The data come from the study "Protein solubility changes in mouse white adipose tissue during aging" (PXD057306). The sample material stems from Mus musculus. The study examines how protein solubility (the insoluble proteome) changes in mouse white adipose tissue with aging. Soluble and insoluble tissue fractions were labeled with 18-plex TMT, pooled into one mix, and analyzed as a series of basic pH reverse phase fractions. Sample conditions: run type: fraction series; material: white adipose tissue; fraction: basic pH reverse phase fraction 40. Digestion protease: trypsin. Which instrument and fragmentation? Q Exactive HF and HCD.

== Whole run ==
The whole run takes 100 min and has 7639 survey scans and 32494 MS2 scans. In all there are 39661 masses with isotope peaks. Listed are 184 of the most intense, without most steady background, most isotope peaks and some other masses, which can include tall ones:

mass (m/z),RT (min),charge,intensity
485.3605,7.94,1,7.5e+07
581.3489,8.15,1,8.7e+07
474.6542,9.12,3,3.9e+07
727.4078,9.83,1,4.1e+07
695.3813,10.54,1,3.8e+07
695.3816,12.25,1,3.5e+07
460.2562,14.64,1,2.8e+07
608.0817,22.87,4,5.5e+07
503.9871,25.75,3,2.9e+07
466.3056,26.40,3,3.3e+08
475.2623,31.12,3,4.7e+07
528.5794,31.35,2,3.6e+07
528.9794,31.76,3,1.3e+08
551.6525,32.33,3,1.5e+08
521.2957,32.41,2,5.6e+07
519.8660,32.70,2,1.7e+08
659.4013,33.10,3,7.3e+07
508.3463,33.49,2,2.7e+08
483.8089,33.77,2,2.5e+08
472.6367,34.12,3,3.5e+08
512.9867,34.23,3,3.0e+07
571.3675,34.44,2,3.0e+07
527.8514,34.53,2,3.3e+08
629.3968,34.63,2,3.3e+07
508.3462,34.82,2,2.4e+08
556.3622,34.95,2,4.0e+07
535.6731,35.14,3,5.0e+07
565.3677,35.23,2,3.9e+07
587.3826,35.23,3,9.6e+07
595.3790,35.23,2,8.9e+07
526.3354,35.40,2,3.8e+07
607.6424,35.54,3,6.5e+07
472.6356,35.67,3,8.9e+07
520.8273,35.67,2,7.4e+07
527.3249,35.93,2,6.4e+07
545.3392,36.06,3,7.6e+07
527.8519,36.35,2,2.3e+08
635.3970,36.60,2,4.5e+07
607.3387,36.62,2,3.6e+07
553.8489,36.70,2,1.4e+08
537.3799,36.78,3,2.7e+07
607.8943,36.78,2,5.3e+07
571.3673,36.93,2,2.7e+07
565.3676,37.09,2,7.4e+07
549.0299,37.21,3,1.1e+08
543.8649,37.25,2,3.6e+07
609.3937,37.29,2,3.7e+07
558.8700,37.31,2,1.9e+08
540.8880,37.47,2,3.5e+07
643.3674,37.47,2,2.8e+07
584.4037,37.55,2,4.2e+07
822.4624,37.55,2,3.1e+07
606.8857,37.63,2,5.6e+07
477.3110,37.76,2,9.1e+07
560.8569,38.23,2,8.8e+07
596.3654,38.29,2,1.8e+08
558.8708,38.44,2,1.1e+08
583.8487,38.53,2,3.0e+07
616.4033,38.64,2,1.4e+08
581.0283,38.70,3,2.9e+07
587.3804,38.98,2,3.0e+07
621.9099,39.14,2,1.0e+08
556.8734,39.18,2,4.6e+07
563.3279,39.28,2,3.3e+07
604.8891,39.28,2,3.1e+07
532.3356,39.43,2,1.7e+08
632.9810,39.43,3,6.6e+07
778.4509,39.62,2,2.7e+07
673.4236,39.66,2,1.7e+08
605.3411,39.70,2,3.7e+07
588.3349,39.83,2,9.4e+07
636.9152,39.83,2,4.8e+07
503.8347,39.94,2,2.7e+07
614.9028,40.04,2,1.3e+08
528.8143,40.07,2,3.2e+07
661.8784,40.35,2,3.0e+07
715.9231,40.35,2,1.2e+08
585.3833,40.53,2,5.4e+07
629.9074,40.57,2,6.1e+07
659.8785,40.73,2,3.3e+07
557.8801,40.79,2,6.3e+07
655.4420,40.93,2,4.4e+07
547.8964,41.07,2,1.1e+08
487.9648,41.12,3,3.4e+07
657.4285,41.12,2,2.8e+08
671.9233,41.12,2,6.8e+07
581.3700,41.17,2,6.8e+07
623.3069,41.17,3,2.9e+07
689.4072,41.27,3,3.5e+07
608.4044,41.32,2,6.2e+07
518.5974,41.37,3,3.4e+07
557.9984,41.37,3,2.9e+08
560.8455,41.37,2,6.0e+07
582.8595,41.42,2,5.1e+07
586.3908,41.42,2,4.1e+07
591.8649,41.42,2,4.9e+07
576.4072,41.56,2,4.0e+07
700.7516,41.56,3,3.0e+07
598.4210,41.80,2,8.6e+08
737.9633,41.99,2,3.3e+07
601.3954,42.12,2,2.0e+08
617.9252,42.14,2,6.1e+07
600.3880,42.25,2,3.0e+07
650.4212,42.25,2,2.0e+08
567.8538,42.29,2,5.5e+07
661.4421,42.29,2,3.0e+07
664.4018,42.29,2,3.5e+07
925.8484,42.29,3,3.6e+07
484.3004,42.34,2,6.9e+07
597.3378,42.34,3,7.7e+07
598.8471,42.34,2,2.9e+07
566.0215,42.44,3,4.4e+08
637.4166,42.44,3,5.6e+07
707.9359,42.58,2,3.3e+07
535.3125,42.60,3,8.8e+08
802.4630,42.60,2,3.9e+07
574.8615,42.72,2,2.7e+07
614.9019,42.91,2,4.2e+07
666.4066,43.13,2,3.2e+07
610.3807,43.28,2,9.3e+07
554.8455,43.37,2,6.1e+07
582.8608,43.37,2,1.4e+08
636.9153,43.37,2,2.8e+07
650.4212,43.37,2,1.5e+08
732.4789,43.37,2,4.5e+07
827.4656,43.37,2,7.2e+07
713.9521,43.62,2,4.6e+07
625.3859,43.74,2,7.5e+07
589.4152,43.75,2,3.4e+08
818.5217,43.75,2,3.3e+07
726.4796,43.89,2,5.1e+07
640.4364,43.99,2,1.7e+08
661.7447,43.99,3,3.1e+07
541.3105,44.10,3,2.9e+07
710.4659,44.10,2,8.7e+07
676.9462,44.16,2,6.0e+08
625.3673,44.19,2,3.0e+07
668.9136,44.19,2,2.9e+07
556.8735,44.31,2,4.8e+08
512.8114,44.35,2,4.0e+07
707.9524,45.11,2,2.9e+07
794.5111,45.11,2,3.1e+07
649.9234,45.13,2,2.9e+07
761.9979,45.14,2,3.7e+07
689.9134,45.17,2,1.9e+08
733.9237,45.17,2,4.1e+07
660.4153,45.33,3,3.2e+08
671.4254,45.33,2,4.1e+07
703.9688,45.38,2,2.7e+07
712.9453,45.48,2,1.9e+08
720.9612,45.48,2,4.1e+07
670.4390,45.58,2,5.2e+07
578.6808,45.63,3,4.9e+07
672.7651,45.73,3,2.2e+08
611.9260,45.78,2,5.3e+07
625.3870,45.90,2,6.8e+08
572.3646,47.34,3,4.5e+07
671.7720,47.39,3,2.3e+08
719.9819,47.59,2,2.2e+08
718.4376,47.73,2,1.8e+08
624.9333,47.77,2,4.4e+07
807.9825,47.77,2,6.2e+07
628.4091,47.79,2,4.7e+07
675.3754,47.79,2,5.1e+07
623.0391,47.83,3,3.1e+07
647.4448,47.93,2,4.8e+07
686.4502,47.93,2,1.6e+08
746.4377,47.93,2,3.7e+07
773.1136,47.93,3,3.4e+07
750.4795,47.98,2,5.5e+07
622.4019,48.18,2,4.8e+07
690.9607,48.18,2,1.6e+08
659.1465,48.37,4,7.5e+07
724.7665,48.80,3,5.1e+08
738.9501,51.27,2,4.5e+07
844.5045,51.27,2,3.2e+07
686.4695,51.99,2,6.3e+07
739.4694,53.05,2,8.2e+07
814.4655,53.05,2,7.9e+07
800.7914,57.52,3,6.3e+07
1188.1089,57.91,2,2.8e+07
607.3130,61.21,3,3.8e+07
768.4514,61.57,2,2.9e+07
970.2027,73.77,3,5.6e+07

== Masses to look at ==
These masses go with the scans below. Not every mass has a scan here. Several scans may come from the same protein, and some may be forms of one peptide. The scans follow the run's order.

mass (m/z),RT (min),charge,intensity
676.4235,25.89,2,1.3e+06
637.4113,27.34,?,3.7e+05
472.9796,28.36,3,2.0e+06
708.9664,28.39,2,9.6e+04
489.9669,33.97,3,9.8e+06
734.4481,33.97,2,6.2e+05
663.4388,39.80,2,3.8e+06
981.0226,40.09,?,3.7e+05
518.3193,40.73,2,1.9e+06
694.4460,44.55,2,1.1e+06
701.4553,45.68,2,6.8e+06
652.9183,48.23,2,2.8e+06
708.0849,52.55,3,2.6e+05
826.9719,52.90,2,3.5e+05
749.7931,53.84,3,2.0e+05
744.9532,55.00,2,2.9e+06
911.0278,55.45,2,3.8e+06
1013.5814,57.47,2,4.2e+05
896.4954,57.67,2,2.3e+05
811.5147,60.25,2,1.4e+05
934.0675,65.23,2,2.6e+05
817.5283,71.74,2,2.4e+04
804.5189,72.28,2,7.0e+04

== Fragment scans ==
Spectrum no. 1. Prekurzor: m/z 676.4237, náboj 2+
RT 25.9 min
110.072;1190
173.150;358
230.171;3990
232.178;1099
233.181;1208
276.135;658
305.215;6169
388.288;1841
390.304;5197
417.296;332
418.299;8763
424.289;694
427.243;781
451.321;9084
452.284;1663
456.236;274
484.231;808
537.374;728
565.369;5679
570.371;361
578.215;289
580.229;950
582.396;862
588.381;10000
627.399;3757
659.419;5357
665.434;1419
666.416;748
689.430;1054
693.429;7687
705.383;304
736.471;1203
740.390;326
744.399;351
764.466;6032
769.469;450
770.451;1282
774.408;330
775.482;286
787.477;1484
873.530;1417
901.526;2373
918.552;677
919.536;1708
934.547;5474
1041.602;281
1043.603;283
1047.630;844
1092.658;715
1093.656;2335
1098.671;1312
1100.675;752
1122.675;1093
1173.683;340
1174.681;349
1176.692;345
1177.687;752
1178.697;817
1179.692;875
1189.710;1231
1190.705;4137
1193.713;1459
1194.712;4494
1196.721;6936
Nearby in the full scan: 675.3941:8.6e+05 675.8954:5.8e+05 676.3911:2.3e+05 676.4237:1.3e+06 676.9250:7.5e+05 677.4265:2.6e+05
Annotation:
y2 588.381
y1 451.321
b1 418.299
b4 693.429
whole tag 305.215
b5 764.466
b2 565.369
y6 934.547
y3 659.419
a1 390.304
b6 901.526
y5 787.477
a4 665.434
a6 873.530
y5-17 770.451
a5 736.471
imm. H 110.072
a2 537.374
int(FGA) 276.135
y2-18 570.371
Ranking:
1) (+304.21)-LFGAAHK(+304.21) (confidence 0.95)
From: Large ribosomal subunit protein uL23m (Mrpl23, A0A1B0GSZ9)

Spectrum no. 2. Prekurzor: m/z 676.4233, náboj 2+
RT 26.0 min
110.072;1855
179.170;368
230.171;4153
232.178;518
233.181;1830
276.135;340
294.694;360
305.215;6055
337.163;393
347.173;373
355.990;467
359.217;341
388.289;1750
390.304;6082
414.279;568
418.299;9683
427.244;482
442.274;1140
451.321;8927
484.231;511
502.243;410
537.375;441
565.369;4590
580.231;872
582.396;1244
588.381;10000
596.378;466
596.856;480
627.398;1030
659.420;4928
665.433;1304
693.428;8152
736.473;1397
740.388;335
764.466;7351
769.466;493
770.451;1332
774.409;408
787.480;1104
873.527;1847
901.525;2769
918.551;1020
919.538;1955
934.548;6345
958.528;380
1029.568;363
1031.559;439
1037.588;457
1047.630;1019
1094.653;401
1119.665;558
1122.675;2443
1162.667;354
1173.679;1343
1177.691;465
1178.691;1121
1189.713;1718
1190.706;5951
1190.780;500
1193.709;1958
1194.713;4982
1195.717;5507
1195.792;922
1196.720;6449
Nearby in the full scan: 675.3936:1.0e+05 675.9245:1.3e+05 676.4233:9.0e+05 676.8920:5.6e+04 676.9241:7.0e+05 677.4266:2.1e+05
Same precursor as scan 1 and at about the same time. Shared peaks include that scan's b4, b5, b6, y1, y2, y3, y5 and y6.
Annotation:
y2 588.381
b1 418.299
y1 451.321
b4 693.428
b5 764.466
y6 934.548
a1 390.304
whole tag 305.215
y3 659.420
b2 565.369
b6 901.525
imm. H 110.072
a6 873.527
a5 736.473
y5-17 770.451
a4 665.433
y5 787.480
a2 537.375
int(GAAH) 337.163
int(FGAA) 347.173
int(FGA) 276.135
Ranking:
1) (+304.21)-LFGAAHK(+304.21) (confidence 0.95)
From: Large ribosomal subunit protein uL23m (Mrpl23, A0A1B0GSZ9)

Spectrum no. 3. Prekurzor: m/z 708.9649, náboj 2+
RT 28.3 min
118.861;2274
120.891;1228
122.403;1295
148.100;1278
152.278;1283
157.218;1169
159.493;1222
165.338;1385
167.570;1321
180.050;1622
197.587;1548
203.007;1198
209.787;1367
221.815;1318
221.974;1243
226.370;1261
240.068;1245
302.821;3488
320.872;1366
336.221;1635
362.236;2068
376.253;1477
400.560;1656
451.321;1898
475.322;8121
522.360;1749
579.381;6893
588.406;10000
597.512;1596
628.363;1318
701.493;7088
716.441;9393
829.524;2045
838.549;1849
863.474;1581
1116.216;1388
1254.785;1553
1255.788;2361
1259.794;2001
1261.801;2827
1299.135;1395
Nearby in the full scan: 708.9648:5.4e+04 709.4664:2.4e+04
Annotation:
b3 588.406
y4 716.441
b2 475.322
b4 701.493
y3 579.381
b1 362.236
y5 829.524
y1 451.321
b5 838.549
y2 522.360
Ranking:
1) (+304.21)-GLIIHGAK(+304.21) (confidence 0.99)
From: Ethylmalonyl-CoA decarboxylase (Echdc1, Q9D9V3)

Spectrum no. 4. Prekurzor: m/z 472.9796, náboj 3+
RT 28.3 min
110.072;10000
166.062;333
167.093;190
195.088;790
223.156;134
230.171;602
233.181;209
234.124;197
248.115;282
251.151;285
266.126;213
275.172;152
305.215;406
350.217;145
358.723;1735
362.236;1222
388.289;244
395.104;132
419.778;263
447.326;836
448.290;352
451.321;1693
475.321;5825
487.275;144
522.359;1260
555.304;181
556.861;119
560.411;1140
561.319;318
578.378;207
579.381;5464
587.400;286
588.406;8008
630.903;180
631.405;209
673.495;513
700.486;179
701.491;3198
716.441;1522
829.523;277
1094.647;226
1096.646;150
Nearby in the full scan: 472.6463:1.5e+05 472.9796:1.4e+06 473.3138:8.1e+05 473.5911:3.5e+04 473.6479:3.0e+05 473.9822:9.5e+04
The same neutral mass as scan 3, in a different charge state and at about the same time. Recurring here: that scan's b2, b3, b4, y1, y2, y3, y4 and y5.
Annotation:
imm. H 110.072
b3 588.406
b2 475.321
y3 579.381
b4 701.491
y4(2+) 358.723
y1 451.321
y4 716.441
y2 522.359
b1 362.236
a3 560.411
a2 447.326
int(HG) 195.088
a4 673.495
whole tag 305.215
b6(2+) 448.290
int(IH) 251.151
y5 829.523
b5(2+) 419.778
int(HGA) 266.126
int(HG-28) 167.093
int(IH-28) 223.156
Ranking:
1) (+304.21)-GLIIHGAK(+304.21) (confidence 0.99)
From: Ethylmalonyl-CoA decarboxylase (Echdc1, Q9D9V3)

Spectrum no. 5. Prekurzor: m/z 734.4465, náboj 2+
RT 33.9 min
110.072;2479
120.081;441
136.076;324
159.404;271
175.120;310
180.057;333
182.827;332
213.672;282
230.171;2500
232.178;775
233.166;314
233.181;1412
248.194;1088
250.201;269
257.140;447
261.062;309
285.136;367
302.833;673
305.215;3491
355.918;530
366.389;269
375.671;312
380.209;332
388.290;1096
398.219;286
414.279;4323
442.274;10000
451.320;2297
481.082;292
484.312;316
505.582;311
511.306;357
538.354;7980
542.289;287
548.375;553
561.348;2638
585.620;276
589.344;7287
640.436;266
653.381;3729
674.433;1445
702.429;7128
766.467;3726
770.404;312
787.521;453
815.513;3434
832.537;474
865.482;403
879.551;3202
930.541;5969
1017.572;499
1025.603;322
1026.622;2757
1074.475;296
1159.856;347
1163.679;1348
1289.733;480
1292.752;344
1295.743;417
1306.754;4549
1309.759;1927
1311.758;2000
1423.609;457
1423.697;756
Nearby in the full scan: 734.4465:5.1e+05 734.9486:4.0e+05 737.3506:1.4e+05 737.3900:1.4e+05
Annotation:
b1 442.274
y2 538.354
b2 589.344
b3 702.429
b5 930.541
a1 414.279
y3 653.381
y4 766.467
whole tag 305.215
b4 815.513
y5 879.551
y6 1026.622
a2 561.348
imm. H 110.072
y1 451.320
a3 674.433
b6 1017.572
a4 787.521
imm. F 120.081
Ranking:
1) (+304.21)-HFLLDSK(+304.21) (confidence 0.99)
From: Aminopeptidase N (Anpep, P97449)

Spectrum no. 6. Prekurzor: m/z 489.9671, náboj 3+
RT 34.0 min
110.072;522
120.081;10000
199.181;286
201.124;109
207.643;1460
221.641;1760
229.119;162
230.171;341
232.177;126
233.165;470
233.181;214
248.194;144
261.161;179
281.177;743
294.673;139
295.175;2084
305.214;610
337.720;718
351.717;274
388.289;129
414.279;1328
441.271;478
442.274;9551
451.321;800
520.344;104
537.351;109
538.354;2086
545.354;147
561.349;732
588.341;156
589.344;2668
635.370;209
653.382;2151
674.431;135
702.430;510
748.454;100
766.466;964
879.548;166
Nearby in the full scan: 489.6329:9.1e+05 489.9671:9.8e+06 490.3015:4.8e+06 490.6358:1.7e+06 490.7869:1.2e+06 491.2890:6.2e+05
Same neutral mass as scan 5, in a different charge state and at about the same time. Recurring here: scan 5's b1, b2, b3, y1, y2, y3, y4 and y5.
Annotation:
imm. F 120.081
b1 442.274
b2 589.344
y3 653.382
y2 538.354
b2(2+) 295.175
b1(2+) 221.641
a1 414.279
y4 766.466
y1 451.321
a2 561.349
whole tag 305.214
imm. H 110.072
b3 702.430
int(FL-28) 233.165
b3(2+) 351.717
y3-18 635.370
int(FL) 261.161
y5 879.548
int(LD) 229.119
a3 674.431
int(LD-28) 201.124
y2-18 520.344
y4-18 748.454
Ranking:
1) (+304.21)-HFLLDSK(+304.21) (confidence 0.99)
From: Aminopeptidase N (Anpep, P97449)

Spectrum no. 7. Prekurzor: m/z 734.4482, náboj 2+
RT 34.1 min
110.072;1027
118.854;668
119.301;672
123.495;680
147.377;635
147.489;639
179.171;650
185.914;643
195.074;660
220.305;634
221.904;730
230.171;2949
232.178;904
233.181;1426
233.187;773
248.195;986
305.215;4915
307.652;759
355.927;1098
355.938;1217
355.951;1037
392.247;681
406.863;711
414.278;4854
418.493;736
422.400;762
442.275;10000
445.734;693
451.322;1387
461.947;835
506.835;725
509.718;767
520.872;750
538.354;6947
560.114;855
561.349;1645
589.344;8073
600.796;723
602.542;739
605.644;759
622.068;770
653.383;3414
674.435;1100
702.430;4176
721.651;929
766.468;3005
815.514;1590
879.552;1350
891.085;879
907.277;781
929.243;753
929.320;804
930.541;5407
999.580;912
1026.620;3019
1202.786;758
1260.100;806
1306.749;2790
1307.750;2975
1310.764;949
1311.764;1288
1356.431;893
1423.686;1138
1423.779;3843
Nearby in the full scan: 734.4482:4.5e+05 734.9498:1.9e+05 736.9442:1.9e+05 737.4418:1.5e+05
Same neutral mass as scan 6, at another charge and at about the same time. Recurring here: scan 6's b1, b2, b3, y1, y2, y3, y4 and y5.
Annotation:
b1 442.275
b2 589.344
y2 538.354
b5 930.541
whole tag 305.215
a1 414.278
b3 702.430
y3 653.383
y6 1026.620
y4 766.468
a2 561.349
b4 815.514
y1 451.322
y5 879.552
a3 674.435
imm. H 110.072
Ranking:
1) (+304.21)-HFLLDSK(+304.21) (confidence 0.99)
From: Aminopeptidase N (Anpep, P97449)

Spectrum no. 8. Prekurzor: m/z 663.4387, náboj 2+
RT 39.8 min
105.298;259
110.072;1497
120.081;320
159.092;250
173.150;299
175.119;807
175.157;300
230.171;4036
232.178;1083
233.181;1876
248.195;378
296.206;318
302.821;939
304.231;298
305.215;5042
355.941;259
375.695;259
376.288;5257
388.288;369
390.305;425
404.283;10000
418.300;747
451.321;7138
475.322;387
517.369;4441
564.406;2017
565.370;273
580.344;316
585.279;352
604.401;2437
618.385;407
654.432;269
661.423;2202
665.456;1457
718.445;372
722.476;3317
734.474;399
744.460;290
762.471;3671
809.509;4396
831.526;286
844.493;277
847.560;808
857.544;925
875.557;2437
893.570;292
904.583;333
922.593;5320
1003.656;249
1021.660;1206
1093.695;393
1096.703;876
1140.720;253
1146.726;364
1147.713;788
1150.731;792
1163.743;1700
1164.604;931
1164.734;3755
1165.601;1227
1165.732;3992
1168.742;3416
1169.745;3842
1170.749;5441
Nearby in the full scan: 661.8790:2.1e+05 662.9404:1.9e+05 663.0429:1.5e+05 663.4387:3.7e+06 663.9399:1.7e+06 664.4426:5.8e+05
Annotation:
b1 404.283
y1 451.321
y6 922.593
a1 376.288
whole tag 305.215
b2 517.369
y5 809.509
b5 762.471
y4 722.476
b3 604.401
b6 875.557
b4 661.423
y2 564.406
y3 665.456
b6-18 857.544
a6 847.560
a5 734.474
y6-18 904.583
b5-18 744.460
precursor-18(2+) 654.432
Ranking:
1) (+304.21)-VLSGTLK(+304.21) (confidence 0.99)
From: Ethylmalonyl-CoA decarboxylase (Echdc1, Q9D9V3)

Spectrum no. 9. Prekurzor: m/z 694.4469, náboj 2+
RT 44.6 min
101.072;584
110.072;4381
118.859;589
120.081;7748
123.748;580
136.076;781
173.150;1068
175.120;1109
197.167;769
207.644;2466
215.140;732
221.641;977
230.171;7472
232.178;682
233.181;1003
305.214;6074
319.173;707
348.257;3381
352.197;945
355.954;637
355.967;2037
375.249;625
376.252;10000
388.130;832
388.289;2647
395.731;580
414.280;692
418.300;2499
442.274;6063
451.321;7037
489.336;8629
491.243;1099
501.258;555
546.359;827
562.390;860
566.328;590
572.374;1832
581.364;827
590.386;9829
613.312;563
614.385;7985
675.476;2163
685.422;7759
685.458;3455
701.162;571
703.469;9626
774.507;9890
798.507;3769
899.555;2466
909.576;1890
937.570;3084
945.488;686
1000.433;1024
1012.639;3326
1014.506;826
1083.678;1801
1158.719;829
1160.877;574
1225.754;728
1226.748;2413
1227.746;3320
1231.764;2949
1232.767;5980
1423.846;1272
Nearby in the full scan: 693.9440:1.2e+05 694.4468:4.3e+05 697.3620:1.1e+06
Annotation:
b1 376.252
b5 774.507
b3 590.386
b4 703.469
b2 489.336
y2 614.385
y3 685.422
y1 451.321
whole tag 305.214
y4 798.507
b4-18 685.458
a1 348.257
y6 1012.639
b6 937.570
y5 899.555
a4 675.476
a6 909.576
b3-18 572.374
a3 562.390
imm. Y 136.076
int(LT) 215.140
Ranking:
1) (+304.21)-ALTLAYK(+304.21) (confidence 0.99)
From: Bile salt-activated lipase (Cel, Q64285)

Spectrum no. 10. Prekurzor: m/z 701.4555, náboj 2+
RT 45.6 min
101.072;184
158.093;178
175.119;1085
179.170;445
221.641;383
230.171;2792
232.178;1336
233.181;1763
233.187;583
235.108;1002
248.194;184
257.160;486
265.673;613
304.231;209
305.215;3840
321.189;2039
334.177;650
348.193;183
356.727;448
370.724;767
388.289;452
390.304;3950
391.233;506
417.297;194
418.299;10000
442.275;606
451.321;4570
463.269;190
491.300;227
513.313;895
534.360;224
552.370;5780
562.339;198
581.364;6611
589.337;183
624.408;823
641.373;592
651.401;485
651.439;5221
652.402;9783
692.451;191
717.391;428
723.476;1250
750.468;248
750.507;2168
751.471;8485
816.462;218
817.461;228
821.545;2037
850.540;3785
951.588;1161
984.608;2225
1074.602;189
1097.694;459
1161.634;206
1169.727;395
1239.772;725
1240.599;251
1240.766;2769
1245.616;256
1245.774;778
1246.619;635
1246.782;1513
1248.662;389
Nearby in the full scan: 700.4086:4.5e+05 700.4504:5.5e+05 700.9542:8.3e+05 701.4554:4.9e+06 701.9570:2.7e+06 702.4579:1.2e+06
Annotation:
b1 418.299
b3 652.402
b4 751.471
b2 581.364
y2 552.370
y3 651.439
y1 451.321
a1 390.304
whole tag 305.215
b5 850.540
y6 984.608
y4 750.507
y5 821.545
a4 723.476
b6 951.588
int(YA) 235.108
a3 624.408
int(YAV) 334.177
y2-18 534.360
precursor-18(2+) 692.451
Ranking:
1) (+304.21)-LYAVVTK(+304.21) (confidence 0.99)
From: Isoform 2 of Tyrosine-protein kinase Lyn (Lyn, P25911-2) (or a close relative)

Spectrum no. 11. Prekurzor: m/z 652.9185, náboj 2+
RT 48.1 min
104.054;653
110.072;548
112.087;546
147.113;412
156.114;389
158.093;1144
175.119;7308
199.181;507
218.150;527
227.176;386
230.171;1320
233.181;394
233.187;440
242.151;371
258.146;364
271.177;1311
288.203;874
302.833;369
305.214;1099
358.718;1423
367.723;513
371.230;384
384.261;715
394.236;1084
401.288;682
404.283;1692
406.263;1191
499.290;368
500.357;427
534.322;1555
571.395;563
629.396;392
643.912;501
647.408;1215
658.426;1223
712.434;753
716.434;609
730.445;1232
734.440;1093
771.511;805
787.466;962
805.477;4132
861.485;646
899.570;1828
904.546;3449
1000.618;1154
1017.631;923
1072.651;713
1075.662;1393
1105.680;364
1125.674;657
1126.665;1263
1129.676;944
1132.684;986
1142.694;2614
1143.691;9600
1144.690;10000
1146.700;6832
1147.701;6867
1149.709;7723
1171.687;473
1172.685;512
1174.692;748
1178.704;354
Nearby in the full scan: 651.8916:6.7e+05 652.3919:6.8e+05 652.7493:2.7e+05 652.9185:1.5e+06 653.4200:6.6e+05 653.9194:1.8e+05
Annotation:
y1 175.119
b5 805.477
b6 904.546
y8 899.570
b2 534.322
y2-17 271.177
y6 658.426
b3 647.408
b1 406.263
y1-17 158.093
whole tag 305.214
b4 734.440
b5-18 787.466
b7 1017.631
y2 288.203
y7 771.511
y3-17 384.261
y3 401.288
b4-18 716.434
y5 571.395
imm. R-17 112.087
precursor-18(2+) 643.912
y4 500.357
b3-18 629.396
int(LSAV) 371.230
int(SAV) 258.146
Ranking:
1) (+304.21)-TQLSAVLLR (confidence 0.99)
From: Intercellular adhesion molecule 1 (Icam1, P13597)

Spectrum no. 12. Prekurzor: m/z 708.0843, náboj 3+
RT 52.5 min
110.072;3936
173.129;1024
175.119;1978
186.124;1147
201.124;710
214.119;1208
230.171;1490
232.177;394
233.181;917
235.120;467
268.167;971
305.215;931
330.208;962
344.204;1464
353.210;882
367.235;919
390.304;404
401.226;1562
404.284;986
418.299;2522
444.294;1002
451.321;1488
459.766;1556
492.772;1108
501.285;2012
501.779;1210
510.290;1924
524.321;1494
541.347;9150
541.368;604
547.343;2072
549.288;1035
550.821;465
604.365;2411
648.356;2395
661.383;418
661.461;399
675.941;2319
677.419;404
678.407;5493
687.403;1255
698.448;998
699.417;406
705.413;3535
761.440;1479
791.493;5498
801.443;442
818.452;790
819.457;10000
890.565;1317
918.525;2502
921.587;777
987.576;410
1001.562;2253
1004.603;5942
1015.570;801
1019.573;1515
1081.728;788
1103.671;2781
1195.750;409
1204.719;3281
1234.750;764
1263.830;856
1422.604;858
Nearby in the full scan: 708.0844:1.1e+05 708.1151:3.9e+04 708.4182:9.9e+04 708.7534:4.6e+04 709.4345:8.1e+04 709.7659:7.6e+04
Annotation:
b5 819.457
y5 541.347
y9 1004.603
y7 791.493
y6 678.407
imm. H 110.072
b4 705.413
y11 1204.719
y10 1103.671
b1 418.299
b6 918.525
b3 604.365
b7-18 1001.562
b2 547.343
y1 175.119
b7 1019.573
y5-17 524.321
y8 890.565
b4-18 687.403
int(NV) 214.119
int(NV-28) 186.124
int(VT-28) 173.129
y4 444.294
int(PGI) 268.167
whole tag 305.215
int(PGIV) 367.235
int(VT) 201.124
int(HP) 235.120
b5-18 801.443
y6-17 661.383
y9-17 987.576
a4 677.419
a1 390.304
Ranking:
1) (+304.21)-LEGTNVTVNVLHPGIVR (confidence 0.99)
From: Retinol dehydrogenase 14 (Rdh14, Q9ERI6)

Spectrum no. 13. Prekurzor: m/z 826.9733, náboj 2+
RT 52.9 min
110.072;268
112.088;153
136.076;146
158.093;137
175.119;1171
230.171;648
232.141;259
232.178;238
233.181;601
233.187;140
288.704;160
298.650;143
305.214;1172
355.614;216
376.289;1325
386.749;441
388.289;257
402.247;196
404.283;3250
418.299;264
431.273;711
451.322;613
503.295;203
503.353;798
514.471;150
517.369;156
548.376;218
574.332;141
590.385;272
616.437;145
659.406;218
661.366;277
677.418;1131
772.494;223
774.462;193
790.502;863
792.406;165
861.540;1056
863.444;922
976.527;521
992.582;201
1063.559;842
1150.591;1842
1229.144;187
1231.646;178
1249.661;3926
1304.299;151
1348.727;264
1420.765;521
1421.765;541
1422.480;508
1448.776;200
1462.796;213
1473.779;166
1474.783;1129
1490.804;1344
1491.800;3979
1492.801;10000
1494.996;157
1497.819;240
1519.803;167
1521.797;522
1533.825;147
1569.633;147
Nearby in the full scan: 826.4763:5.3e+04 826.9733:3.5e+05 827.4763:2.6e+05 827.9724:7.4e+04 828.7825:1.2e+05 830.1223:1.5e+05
Annotation:
y13 1249.661
b1 404.283
y12 1150.591
a1 376.289
whole tag 305.214
y1 175.119
b4 677.418
b6 861.540
y9 863.444
b5 790.502
y11 1063.559
b2 503.353
y10 976.527
y7 661.366
b3 590.385
y2 232.141
b5-18 772.494
b4-18 659.406
y5 503.295
b7 992.582
y4 402.247
y13-18 1231.646
y8 792.406
imm. R-17 112.088
y6 574.332
y1-17 158.093
Ranking:
1) (+304.21)-VVSSIAMSATAVGR (confidence 0.99)
From: Bile salt export pump (Abcb11, Q9QY30)

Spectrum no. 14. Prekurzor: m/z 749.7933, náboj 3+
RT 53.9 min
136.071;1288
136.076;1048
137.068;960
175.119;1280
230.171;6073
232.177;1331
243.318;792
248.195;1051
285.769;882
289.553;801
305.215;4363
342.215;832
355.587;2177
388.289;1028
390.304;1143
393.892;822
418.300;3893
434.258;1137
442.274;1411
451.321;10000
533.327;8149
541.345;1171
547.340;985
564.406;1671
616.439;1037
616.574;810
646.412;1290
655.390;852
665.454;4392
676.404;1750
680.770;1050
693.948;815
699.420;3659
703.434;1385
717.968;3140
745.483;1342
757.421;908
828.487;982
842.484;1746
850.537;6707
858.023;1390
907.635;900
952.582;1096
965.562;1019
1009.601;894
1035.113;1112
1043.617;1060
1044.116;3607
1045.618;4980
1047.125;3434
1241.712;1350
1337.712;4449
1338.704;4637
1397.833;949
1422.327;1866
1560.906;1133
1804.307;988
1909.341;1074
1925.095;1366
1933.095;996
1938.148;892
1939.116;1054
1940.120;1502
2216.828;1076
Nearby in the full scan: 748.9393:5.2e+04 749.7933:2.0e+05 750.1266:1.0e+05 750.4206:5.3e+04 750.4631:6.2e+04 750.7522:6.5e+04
Annotation:
y1 451.321
b2 533.327
y5 850.537
y3 665.454
whole tag 305.215
b1 418.300
b7(2+) 699.420
b10(2+) 842.484
y2 564.406
y10(2+) 858.023
b4 703.434
b3 646.412
a1 390.304
y6 965.562
b7 1397.833
Ranking:
1) (+304.21)-LDLGFK(+304.21)DGQTIK(+304.21) (confidence 0.99)
From: Adaptin ear-binding coat-associated protein 2 (Necap2, Q9D1J1)

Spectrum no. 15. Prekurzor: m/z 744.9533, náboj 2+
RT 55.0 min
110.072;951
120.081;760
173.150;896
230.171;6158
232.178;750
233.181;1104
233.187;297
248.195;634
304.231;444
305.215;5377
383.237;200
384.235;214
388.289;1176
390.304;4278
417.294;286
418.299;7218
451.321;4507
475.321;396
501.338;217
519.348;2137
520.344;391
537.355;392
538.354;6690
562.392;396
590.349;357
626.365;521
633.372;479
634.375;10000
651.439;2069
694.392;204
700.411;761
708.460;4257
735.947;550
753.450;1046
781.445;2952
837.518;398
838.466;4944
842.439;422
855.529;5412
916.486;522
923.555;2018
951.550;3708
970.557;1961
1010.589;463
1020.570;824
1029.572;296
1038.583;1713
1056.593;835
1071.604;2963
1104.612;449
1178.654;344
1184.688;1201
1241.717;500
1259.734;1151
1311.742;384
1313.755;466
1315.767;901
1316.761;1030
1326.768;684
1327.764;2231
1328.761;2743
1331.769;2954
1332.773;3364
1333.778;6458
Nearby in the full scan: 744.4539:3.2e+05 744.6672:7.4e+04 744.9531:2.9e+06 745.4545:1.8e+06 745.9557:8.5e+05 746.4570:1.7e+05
Annotation:
b3 634.375
b1 418.299
y2 538.354
y5 855.529
whole tag 305.215
b5 838.466
y1 451.321
a1 390.304
y4 708.460
b6 951.550
y7 1071.604
b4 781.445
b2 519.348
y3 651.439
a6 923.555
y6 970.557
b7 1038.583
a4 753.450
b7-18 1020.570
imm. F 120.081
precursor-18(2+) 735.947
a7 1010.589
y5-18 837.518
y2-18 520.344
b2-18 501.338
Ranking:
1) (+304.21)-LTDFGLSK(+304.21) (confidence 0.60)
2) (+304.21)-ITDFGLSK(+304.21) (confidence 0.35)
Mass alone cannot separate the I and L versions.
From: Ribosomal protein S6 kinase alpha-3 (Rps6ka3, P18654) (or a close relative)

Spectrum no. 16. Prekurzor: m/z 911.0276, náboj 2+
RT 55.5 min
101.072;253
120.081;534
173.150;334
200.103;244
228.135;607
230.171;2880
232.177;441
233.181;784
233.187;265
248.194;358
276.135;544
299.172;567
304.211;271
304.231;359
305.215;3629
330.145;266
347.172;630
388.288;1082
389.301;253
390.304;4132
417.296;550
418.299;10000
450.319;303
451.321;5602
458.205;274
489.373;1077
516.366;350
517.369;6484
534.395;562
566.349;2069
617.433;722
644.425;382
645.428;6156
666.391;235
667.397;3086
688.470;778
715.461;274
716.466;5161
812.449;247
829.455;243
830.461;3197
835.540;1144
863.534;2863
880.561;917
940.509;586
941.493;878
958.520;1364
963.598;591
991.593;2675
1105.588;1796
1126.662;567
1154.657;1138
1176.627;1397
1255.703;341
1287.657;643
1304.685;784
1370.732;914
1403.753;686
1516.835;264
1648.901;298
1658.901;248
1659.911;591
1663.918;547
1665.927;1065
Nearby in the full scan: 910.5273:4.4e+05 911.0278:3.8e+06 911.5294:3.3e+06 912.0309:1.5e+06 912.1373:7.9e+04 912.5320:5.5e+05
Annotation:
b1 418.299
b2 517.369
b3 645.428
y1 451.321
b4 716.466
a1 390.304
whole tag 305.215
y4 830.461
y3 667.397
b5 863.534
b6 991.593
y2 566.349
y6 1105.588
y7 1176.627
y5 958.520
a5 835.540
b7 1154.657
a2 489.373
b9 1370.732
y5-17 941.493
y8 1304.685
a4 688.470
a3 617.433
y9 1403.753
y8-17 1287.657
int(QAF) 347.172
int(VQ) 228.135
a6 963.598
y5-18 940.509
int(VQA) 299.172
a7 1126.662
int(FQ) 276.135
imm. F 120.081
b8 1255.703
imm. Q 101.072
y4-18 812.449
int(QA) 200.103
Ranking:
1) (+304.21)-LVQAFQYTDK(+304.21) (confidence 0.99)
From: Peroxiredoxin-4 (Prdx4, O08807)

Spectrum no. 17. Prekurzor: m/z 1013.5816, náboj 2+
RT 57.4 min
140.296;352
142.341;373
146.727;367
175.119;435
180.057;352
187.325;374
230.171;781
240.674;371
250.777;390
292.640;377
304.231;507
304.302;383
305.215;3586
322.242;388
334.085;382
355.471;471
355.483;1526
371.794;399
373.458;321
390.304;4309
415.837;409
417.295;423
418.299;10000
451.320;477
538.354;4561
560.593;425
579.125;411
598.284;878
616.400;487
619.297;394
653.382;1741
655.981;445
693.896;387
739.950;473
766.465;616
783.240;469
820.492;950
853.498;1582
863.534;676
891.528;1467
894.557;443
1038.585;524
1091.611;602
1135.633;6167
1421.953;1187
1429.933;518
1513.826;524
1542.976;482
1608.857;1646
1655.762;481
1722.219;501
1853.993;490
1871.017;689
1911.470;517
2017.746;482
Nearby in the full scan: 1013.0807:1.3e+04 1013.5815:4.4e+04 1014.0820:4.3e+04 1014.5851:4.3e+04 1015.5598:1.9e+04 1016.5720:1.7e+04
Annotation:
b1 418.299
y8 1135.633
y2 538.354
a1 390.304
whole tag 305.215
y3 653.382
y13 1608.857
y5 853.498
b6 891.528
b5 820.492
int(PGQSLD) 598.284
a6 863.534
y4 766.465
y7 1038.585
b3 616.400
y1 451.320
Ranking:
1) (+304.21)-LPTFGAPGQSLDSK(+304.21) (confidence 0.99)
From: E3 ubiquitin/ISG15 ligase TRIM25 (Trim25, Q61510)

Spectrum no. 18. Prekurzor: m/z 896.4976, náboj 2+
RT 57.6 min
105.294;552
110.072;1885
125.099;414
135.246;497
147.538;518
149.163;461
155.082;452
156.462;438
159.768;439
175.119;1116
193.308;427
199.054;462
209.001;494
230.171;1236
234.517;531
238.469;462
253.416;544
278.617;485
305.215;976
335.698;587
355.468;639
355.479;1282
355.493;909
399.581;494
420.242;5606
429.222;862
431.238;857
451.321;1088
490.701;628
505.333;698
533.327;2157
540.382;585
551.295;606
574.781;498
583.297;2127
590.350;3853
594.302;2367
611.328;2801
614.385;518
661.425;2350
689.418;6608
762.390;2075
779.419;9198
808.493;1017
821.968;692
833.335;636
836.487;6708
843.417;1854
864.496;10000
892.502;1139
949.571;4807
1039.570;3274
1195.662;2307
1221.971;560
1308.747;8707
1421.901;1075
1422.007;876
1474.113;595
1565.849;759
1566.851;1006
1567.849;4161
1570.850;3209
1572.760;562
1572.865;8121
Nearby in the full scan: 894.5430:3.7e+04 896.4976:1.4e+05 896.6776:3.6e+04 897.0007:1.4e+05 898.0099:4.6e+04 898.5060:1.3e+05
Annotation:
precursor-64(2+) 864.496
y8-64 779.419
y13-64 1308.747
b5 836.487
b4 689.418
b1 420.242
b6 949.571
b3 590.350
y10-64 1039.570
y6-64 611.328
a4 661.425
y12-64 1195.662
b2 533.327
y8 843.417
y9-64 892.502
y1 175.119
a5 808.493
whole tag 305.215
y4 431.238
a2 505.333
Ranking:
1) (+304.21)-DLGVFIPAPM(+15.99)AQGR (confidence 0.99)
From: Eukaryotic translation initiation factor 4 gamma 2 (Eif4g2, Q62448)

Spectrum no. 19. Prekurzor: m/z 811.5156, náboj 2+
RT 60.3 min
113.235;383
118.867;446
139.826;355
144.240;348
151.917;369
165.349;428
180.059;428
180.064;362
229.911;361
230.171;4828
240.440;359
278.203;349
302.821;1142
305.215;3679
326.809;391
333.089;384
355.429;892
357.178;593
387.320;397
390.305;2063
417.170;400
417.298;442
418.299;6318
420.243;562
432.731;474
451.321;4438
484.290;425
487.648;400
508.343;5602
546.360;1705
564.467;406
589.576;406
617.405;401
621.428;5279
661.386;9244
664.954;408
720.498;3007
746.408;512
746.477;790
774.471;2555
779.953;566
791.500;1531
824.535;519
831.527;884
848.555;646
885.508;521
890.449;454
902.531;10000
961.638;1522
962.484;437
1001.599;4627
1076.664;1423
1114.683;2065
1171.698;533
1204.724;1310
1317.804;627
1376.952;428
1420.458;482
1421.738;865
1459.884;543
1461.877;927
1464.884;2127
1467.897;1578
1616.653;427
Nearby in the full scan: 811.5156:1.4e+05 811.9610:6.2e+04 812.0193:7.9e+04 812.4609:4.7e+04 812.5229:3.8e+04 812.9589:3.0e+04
Annotation:
b5 902.531
b3 661.386
b1 418.299
y2 508.343
y3 621.428
b6 1001.599
y1 451.321
whole tag 305.215
y4 720.498
b4 774.471
b7 1114.683
a1 390.305
b2 546.360
y6 961.638
y7 1076.664
y8 1204.724
y5-17 831.527
a4 746.477
y5 848.555
int(QDL) 357.178
b8 1171.698
b5-17 885.508
Ranking:
1) (+304.21)-LQDLQVLGK(+304.21) (confidence 0.99)
From: Apolipoprotein B-100 (Apob, E9Q414)

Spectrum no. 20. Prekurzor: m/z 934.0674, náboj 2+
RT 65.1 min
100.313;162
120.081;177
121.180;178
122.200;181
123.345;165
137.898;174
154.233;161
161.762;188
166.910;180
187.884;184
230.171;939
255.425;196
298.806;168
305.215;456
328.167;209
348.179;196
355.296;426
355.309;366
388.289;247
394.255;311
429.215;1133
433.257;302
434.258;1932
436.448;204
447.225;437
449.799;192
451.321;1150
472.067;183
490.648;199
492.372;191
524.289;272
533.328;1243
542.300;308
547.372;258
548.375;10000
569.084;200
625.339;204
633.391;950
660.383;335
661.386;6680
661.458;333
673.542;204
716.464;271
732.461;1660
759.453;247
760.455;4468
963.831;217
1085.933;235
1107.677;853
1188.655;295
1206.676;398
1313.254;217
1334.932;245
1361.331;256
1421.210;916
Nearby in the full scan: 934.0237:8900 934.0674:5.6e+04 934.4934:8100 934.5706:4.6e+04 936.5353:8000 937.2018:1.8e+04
Annotation:
y2 548.375
b3 661.386
b4 760.455
b1 434.258
a4 732.461
b2 533.328
y1 451.321
a3 633.391
y7 1107.677
whole tag 305.215
int(PTFT) 447.225
b8 1206.676
y3 661.458
b8-18 1188.655
imm. F 120.081
Ranking:
1) (+304.21)-EVQVPTFTIPK(+304.21) (confidence 0.99)
From: Apolipoprotein B-100 (Apob, E9Q414)

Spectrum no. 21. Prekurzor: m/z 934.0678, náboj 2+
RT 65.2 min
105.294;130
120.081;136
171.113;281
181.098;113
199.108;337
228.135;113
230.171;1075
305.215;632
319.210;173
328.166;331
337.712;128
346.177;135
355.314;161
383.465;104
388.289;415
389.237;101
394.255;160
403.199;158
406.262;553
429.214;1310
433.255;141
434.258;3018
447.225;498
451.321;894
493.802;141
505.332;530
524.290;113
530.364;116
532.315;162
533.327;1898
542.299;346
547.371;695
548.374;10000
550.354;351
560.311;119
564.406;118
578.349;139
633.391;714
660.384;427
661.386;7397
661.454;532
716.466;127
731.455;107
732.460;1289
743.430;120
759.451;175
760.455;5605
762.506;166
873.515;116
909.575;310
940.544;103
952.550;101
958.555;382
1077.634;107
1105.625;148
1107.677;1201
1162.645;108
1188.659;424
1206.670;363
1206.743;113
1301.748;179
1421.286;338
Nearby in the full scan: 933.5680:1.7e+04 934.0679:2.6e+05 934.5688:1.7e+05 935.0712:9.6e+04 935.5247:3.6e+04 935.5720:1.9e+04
The same precursor as scan 20 and at about the same time. Recurring here: scan 20's b2, b3, b4, b8, y1, y2, y3 and y7.
Annotation:
y2 548.374
b3 661.386
b4 760.455
b1 434.258
b2 533.327
a4 732.460
y7 1107.677
y1 451.321
a3 633.391
whole tag 305.215
a1 406.262
y3 661.454
a2 505.332
int(PTFT) 447.225
b8-18 1188.659
b6 958.555
b8 1206.670
int(PT) 199.108
int(PTF-18) 328.166
y5 909.575
int(PT-28) 171.113
b9-18 1301.748
y4 762.506
b7 1105.625
imm. F 120.081
int(PTF) 346.177
b4-17 743.430
int(PTFTI) 560.311
y2-18 530.364
int(VQ) 228.135
y8 1206.743
int(PT-18) 181.098
a7 1077.634
b6-18 940.544
Ranking:
1) (+304.21)-EVQVPTFTIPK(+304.21) (confidence 0.99)
From: Apolipoprotein B-100 (Apob, E9Q414)

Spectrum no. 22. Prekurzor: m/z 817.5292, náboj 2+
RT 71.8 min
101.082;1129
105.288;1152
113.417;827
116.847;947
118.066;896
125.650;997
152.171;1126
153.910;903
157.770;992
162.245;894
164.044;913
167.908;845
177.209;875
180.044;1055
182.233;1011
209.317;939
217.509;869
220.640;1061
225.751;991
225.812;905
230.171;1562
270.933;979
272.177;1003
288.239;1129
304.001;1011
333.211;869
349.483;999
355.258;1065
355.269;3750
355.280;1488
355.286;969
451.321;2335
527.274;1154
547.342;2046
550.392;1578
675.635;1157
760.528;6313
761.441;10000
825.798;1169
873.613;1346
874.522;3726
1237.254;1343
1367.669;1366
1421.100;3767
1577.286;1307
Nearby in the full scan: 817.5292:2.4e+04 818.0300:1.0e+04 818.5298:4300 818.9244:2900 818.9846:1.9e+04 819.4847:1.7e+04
Annotation:
b4 761.441
y4 760.528
b5 874.522
y1 451.321
b2 547.342
y2 550.392
y5 873.613
Ranking:
1) (+304.21)-LEVDIPLVK(+304.21) (confidence 0.98)
From: Eukaryotic translation initiation factor 4 gamma 2 (Eif4g2, Q62448)

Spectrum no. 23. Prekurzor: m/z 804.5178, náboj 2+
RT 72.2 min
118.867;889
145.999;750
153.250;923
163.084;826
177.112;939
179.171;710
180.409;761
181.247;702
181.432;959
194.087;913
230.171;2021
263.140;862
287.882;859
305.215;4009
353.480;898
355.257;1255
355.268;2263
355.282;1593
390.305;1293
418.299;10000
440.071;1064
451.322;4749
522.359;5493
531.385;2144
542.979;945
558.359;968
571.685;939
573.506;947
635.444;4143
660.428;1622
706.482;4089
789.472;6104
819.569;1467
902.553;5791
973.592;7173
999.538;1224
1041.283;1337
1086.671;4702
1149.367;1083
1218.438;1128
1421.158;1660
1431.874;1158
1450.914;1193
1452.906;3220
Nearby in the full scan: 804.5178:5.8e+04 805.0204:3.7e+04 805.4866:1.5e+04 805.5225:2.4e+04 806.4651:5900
Annotation:
b1 418.299
b6 973.592
b4 789.472
b5 902.553
y2 522.359
y1 451.322
b7 1086.671
y3 635.444
y4 706.482
whole tag 305.215
b2 531.385
b3 660.428
y5 819.569
a1 390.305
Ranking:
1) (+304.21)-LIEELAIAK(+304.21) (confidence 0.99)
From: RUN and FYVE domain-containing protein 2 (Rufy2, Q8R4C2)

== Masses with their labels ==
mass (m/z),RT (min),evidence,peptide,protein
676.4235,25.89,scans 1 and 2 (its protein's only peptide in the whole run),(+304.21)-LFGAAHK(+304.21),Mrpl23 (rests on one peptide)
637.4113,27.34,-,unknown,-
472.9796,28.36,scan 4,(+304.21)-GLIIHGAK(+304.21),Echdc1
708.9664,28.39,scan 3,(+304.21)-GLIIHGAK(+304.21),Echdc1
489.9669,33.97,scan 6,(+304.21)-HFLLDSK(+304.21),Anpep
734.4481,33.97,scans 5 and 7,(+304.21)-HFLLDSK(+304.21),Anpep
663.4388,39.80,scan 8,(+304.21)-VLSGTLK(+304.21),Echdc1
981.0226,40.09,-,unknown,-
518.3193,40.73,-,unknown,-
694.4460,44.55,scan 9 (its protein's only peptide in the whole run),(+304.21)-ALTLAYK(+304.21),Cel (rests on one peptide)
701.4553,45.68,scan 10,(+304.21)-LYAVVTK(+304.21),Lyn (or a close relative)
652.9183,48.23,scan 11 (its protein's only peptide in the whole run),(+304.21)-TQLSAVLLR,Icam1 (rests on one peptide)
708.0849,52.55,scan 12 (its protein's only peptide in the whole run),(+304.21)-LEGTNVTVNVLHPGIVR,Rdh14 (rests on one peptide)
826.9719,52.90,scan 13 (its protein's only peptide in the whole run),(+304.21)-VVSSIAMSATAVGR,Abcb11 (rests on one peptide)
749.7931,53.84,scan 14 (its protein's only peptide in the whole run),(+304.21)-LDLGFK(+304.21)DGQTIK(+304.21),Necap2 (rests on one peptide)
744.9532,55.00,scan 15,(+304.21)-LTDFGLSK(+304.21) (I or L uncertain),Rps6ka3 (or a close relative)
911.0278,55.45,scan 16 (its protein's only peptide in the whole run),(+304.21)-LVQAFQYTDK(+304.21),Prdx4 (rests on one peptide)
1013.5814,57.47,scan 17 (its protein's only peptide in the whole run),(+304.21)-LPTFGAPGQSLDSK(+304.21),Trim25 (rests on one peptide)
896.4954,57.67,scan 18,(+304.21)-DLGVFIPAPM(+15.99)AQGR,Eif4g2
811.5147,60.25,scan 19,(+304.21)-LQDLQVLGK(+304.21),Apob
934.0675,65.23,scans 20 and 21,(+304.21)-EVQVPTFTIPK(+304.21),Apob
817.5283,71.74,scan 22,(+304.21)-LEVDIPLVK(+304.21),Eif4g2
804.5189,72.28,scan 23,(+304.21)-LIEELAIAK(+304.21),Rufy2

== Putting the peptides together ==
- Scans 3, 4 and 8: 2 peptides of Ethylmalonyl-CoA decarboxylase (Echdc1, Q9D9V3). These scans cover residues 116-123 and 226-232 of its 322 residues.
- Scans 18 and 22: 2 peptides of Eukaryotic translation initiation factor 4 gamma 2 (Eif4g2, Q62448). These scans cover residues 333-346 and 631-639 of its 906 residues.
- Scans 19, 20 and 21: 2 peptides of Apolipoprotein B-100 (Apob, E9Q414). These scans cover residues 789-797 and 1334-1344 of its 4505 residues.